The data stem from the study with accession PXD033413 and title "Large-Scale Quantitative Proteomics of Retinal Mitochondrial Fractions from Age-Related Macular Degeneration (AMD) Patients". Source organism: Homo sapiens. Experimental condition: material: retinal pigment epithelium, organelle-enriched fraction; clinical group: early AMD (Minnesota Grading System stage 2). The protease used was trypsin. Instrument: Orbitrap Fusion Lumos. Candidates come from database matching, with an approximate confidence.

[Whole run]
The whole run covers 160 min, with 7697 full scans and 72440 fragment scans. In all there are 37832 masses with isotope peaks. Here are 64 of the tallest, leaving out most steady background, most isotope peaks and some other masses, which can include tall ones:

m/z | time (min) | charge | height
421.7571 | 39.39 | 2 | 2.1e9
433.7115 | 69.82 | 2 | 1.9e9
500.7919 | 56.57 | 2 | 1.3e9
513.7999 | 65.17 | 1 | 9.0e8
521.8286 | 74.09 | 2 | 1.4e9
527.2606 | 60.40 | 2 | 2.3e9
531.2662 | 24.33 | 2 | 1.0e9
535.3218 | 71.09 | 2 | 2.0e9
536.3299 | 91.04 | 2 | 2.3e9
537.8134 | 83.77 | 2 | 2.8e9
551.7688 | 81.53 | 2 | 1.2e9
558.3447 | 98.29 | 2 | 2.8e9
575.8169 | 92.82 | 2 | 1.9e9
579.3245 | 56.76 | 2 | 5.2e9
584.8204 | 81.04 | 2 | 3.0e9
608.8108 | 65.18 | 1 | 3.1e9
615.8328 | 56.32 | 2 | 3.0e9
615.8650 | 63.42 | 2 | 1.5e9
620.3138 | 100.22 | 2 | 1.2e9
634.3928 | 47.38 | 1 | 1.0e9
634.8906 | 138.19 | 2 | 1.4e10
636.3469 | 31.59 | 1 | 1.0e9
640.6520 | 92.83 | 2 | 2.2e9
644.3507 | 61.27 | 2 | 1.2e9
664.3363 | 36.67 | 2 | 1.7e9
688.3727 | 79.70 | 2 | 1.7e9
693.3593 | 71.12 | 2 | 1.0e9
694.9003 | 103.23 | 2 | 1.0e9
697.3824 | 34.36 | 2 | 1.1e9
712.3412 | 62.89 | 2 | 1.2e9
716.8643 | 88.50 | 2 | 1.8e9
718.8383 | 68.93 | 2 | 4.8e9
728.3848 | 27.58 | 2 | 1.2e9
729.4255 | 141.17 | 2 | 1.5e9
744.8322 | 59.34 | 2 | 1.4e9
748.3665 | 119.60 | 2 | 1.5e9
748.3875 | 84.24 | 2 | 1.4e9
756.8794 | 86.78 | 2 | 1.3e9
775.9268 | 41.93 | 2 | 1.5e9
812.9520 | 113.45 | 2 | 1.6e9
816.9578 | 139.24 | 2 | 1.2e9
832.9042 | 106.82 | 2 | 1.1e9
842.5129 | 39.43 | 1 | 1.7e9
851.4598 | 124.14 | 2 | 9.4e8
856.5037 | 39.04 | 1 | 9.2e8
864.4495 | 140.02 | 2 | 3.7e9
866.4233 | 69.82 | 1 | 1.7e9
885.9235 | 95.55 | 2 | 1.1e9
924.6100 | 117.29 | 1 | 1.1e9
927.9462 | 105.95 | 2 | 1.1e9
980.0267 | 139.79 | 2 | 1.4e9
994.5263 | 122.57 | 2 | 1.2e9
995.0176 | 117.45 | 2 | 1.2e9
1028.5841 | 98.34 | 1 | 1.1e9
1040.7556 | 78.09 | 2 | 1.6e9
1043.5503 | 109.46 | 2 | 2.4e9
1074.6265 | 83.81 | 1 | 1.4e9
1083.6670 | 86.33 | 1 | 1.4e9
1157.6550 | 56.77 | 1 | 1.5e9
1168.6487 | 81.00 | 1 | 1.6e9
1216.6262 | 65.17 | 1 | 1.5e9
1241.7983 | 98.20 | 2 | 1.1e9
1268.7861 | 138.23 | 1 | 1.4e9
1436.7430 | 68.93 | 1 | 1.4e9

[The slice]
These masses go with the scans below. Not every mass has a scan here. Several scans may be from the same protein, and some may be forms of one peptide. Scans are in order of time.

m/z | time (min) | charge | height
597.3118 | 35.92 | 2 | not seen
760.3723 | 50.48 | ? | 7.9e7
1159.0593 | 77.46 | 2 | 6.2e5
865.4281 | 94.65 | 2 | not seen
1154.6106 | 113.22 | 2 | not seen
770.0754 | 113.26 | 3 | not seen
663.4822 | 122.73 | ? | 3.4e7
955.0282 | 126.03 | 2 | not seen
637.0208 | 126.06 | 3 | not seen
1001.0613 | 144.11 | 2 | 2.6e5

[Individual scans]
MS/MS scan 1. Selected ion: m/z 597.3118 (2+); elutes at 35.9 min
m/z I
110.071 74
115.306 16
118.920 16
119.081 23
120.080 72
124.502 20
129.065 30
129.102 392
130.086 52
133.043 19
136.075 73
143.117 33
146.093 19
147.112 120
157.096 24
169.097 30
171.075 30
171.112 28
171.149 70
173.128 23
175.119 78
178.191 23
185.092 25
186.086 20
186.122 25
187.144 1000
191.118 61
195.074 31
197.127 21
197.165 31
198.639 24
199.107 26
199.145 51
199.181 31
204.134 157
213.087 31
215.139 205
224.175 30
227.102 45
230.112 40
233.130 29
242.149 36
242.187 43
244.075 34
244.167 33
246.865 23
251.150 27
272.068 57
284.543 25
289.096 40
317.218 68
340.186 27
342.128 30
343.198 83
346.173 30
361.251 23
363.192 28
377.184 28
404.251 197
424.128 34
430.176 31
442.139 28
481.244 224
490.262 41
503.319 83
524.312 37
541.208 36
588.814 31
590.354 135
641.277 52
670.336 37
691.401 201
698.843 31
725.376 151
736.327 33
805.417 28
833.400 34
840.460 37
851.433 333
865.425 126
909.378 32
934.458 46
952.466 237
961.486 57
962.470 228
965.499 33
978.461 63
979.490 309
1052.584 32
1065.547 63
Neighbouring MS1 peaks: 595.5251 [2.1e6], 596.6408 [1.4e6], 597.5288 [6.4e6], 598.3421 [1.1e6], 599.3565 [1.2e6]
Interpreted peaks: y1-H2O (129.102); y1-NH3 (130.086); C(cam) immonium (133.043); int(LG-CO) (143.117); y1 (147.112); int(LG) (171.112); y2-H2O (186.122); a2 (187.144); b2-H2O (197.127); y2 (204.134); b2 (215.139); int(LQ) (242.149); int(QC[Carbamidomethyl]) (289.096); y3 (317.218); b3 (343.198); y4 (404.251); y9-H2O++ (481.244); y5 (503.319); y6 (590.354); y7 (691.401); y8 (851.433); y9-H2O (961.486); y9-NH3 (962.470); y9 (979.490)
Hits:
1) TLQC[Carbamidomethyl]TSVSLGK: high
Protein: Leucine-rich repeat, immunoglobulin-like domain and transmembrane domain-containing protein 2 (LRIT2, A6NDA9)

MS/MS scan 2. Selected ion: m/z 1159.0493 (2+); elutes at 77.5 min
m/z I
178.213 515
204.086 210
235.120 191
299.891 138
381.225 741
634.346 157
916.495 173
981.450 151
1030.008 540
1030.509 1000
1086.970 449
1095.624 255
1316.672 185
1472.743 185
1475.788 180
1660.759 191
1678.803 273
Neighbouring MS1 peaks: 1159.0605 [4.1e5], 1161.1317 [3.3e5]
Interpreted peaks: y3 (381.225); y19++ (1030.008); y19++ iso1 (1030.509); y11 (1316.672); y13 (1472.743)
Hits:
1) EEPPSTGFGVTQETEFSIPHK: low
Protein: von Willebrand factor A domain-containing protein 8 (VWA8, A3KMH1), if the peptide is right

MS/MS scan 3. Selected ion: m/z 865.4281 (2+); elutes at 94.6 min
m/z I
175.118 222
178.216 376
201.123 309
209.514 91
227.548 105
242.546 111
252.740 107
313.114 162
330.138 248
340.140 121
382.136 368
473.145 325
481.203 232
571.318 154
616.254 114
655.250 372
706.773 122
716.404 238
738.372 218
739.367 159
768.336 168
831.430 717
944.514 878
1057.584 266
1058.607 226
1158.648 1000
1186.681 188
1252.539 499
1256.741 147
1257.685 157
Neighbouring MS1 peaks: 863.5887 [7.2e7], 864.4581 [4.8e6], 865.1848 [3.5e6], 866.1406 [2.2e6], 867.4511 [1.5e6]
Interpreted peaks: y1 (175.118); int(VT) (201.123); b3 (313.114); b4 (473.145); y10-NH3++ (571.318); b6-H2O (655.250); y6 (716.404); b7-H2O (768.336); y7 (831.430); y8 (944.514); y10 (1158.648)
Hits:
1) [Gln->pyro-Glu]-QSNC[Carbamidomethyl]VTLLDTNQVVR: high
Protein: von Willebrand factor A domain-containing protein 8 (VWA8, A3KMH1)

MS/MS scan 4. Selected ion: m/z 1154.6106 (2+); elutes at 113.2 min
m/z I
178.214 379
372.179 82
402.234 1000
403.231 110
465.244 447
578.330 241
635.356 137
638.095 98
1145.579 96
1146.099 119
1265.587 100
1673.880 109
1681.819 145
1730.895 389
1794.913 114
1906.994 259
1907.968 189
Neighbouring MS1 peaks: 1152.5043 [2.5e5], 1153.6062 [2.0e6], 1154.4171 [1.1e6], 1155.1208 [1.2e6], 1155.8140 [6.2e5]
Interpreted peaks: y4 (402.234); b4 (465.244); b5 (578.330); b6 (635.356); precursor-NH3++ (1146.099); y16 (1673.880); y17 (1730.895); b18 (1906.994)
Hits:
1) EVVHIGPGINTYAVDDLLPGTK: low
Protein: Leucine-rich repeat, immunoglobulin-like domain and transmembrane domain-containing protein 2 (LRIT2, A6NDA9), if the peptide is right

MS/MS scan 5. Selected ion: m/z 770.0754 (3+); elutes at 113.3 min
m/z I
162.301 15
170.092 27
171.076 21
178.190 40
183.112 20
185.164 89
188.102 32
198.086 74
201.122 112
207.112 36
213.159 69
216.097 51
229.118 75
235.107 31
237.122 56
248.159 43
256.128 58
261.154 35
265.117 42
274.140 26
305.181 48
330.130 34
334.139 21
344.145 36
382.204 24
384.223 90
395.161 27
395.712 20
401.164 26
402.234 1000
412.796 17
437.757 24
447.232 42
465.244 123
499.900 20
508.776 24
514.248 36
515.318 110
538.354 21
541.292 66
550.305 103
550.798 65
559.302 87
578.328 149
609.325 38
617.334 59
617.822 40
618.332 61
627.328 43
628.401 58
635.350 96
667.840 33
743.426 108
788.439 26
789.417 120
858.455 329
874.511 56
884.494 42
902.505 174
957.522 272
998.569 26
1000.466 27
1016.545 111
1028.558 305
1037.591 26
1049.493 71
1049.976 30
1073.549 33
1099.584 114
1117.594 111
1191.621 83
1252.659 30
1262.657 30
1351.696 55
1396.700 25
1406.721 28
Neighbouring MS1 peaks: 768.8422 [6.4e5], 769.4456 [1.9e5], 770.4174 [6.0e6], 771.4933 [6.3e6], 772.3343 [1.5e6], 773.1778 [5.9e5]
Interpreted peaks: int(NT-CO) (188.102); int(NT-H2O) (198.086); a2 (201.122); int(YA-CO) (207.112); int(NT) (216.097); b2 (229.118); int(YA) (235.107); int(TY-CO) (237.122); y2 (248.159); int(PGT) (256.128); int(TY) (265.117); y3 (305.181); int(VDD) (330.130); int(DDL) (344.145); y4-H2O (384.223); int(AVDD) (401.164); y4 (402.234); b4-H2O (447.232); b4 (465.244); b10++ (508.776); y5 (515.318); b11++ (559.302); b5 (578.328); b6-H2O (617.334); y6 (628.401); b6 (635.350); b13-NH3++ (667.840); y7 (743.426); b8 (789.417); y8 (858.455); a9 (874.511); b9-H2O (884.494); b9 (902.505); y9 (957.522); b10 (1016.545); y10 (1028.558); b11-H2O (1099.584); b11 (1117.594); y11 (1191.621); b12-H2O (1262.657); b13 (1351.696); y13 (1406.721)
Hits:
1) EVVHIGPGINTYAVDDLLPGTK: high
Protein: Leucine-rich repeat, immunoglobulin-like domain and transmembrane domain-containing protein 2 (LRIT2, A6NDA9)

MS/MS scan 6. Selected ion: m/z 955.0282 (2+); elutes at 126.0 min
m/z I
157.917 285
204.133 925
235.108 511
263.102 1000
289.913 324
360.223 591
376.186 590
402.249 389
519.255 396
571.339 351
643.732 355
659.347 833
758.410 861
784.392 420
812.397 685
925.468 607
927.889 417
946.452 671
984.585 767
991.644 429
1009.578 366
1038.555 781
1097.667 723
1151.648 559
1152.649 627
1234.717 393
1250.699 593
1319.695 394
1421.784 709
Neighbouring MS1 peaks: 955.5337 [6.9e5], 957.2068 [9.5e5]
Interpreted peaks: y2 (204.133); a2 (235.108); b2 (263.102); y4 (360.223); b3 (376.186); y7 (659.347); y8 (758.410); a7 (784.392); b7 (812.397); b8 (925.468); y10 (984.585); b9 (1038.555); y11 (1097.667); b10 (1151.648); b10 iso1 (1152.649); y12 (1234.717); b11 (1250.699); b13 (1421.784)
Hits:
1) DFLLGEHLLLVGNQGVGK: high
Protein: von Willebrand factor A domain-containing protein 8 (VWA8, A3KMH1)

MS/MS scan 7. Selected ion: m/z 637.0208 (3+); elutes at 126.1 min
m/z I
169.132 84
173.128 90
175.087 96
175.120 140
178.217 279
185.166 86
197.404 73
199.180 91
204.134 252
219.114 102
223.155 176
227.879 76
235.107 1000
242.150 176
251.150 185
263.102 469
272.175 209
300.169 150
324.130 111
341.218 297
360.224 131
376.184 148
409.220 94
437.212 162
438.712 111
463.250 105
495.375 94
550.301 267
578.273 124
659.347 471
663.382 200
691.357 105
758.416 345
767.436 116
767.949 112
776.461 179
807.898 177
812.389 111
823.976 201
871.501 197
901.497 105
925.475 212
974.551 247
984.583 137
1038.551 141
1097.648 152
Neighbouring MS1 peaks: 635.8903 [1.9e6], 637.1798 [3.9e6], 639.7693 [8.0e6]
Same neutral mass as scan 6, at another charge and at about the same time. The peaks in common include that scan's b8, b9, y2, y4, y7, y8, y10 and y11.
Interpreted peaks: y2 (204.134); int(HL-CO) (223.155); a2 (235.107); int(HL) (251.150); b2 (263.102); int(GEH) (324.130); y4 (360.224); b3 (376.184); int(LGEH) (437.212); b8++ (463.250); y7 (659.347); y8 (758.416); y15++ (767.436); b7 (812.389); y16++ (823.976); y9 (871.501); b8 (925.475); y10 (984.583); b9 (1038.551); y11 (1097.648)
Hits:
1) DFLLGEHLLLVGNQGVGK: high
Protein: von Willebrand factor A domain-containing protein 8 (VWA8, A3KMH1)

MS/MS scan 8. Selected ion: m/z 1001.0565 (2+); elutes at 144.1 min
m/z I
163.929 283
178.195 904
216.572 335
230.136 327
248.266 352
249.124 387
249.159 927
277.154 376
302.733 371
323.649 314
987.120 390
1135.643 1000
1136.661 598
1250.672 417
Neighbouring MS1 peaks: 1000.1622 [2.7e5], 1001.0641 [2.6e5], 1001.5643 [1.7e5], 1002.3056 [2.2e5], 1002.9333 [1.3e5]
Interpreted peaks: a2 (249.159); b2 (277.154); y9 (1135.643); y10 (1250.672)
Hits:
1) YITFILDPFQYQLVIK: low
Protein: Cytochrome P450 7B1 (CYP7B1, O75881), if the peptide is right

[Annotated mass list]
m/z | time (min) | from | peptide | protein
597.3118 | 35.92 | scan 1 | TLQC[Carbamidomethyl]TSVSLGK | LRIT2
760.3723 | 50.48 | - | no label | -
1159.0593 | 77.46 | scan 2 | EEPPSTGFGVTQETEFSIPHK (uncertain) | VWA8, if the peptide is right
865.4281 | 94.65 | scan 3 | [Gln->pyro-Glu]-QSNC[Carbamidomethyl]VTLLDTNQVVR | VWA8
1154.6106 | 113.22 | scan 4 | EVVHIGPGINTYAVDDLLPGTK (uncertain) | LRIT2, if the peptide is right
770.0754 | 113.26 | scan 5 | EVVHIGPGINTYAVDDLLPGTK | LRIT2
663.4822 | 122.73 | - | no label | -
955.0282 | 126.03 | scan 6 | DFLLGEHLLLVGNQGVGK | VWA8
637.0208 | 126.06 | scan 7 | DFLLGEHLLLVGNQGVGK | VWA8
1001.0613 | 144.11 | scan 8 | YITFILDPFQYQLVIK (uncertain) | CYP7B1, if the peptide is right

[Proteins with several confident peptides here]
- Scans 1 and 5: 2 peptides of Leucine-rich repeat, immunoglobulin-like domain and transmembrane domain-containing protein 2 (LRIT2, A6NDA9). These scans cover residues 38-48 and 407-428 of its 550 residues. Scan 4 may belong here too.
- Scans 3, 6 and 7: 2 peptides of von Willebrand factor A domain-containing protein 8 (VWA8, A3KMH1). These scans cover residues 770-787 and 1413-1427 of its 1905 residues. Scan 2 may belong here too.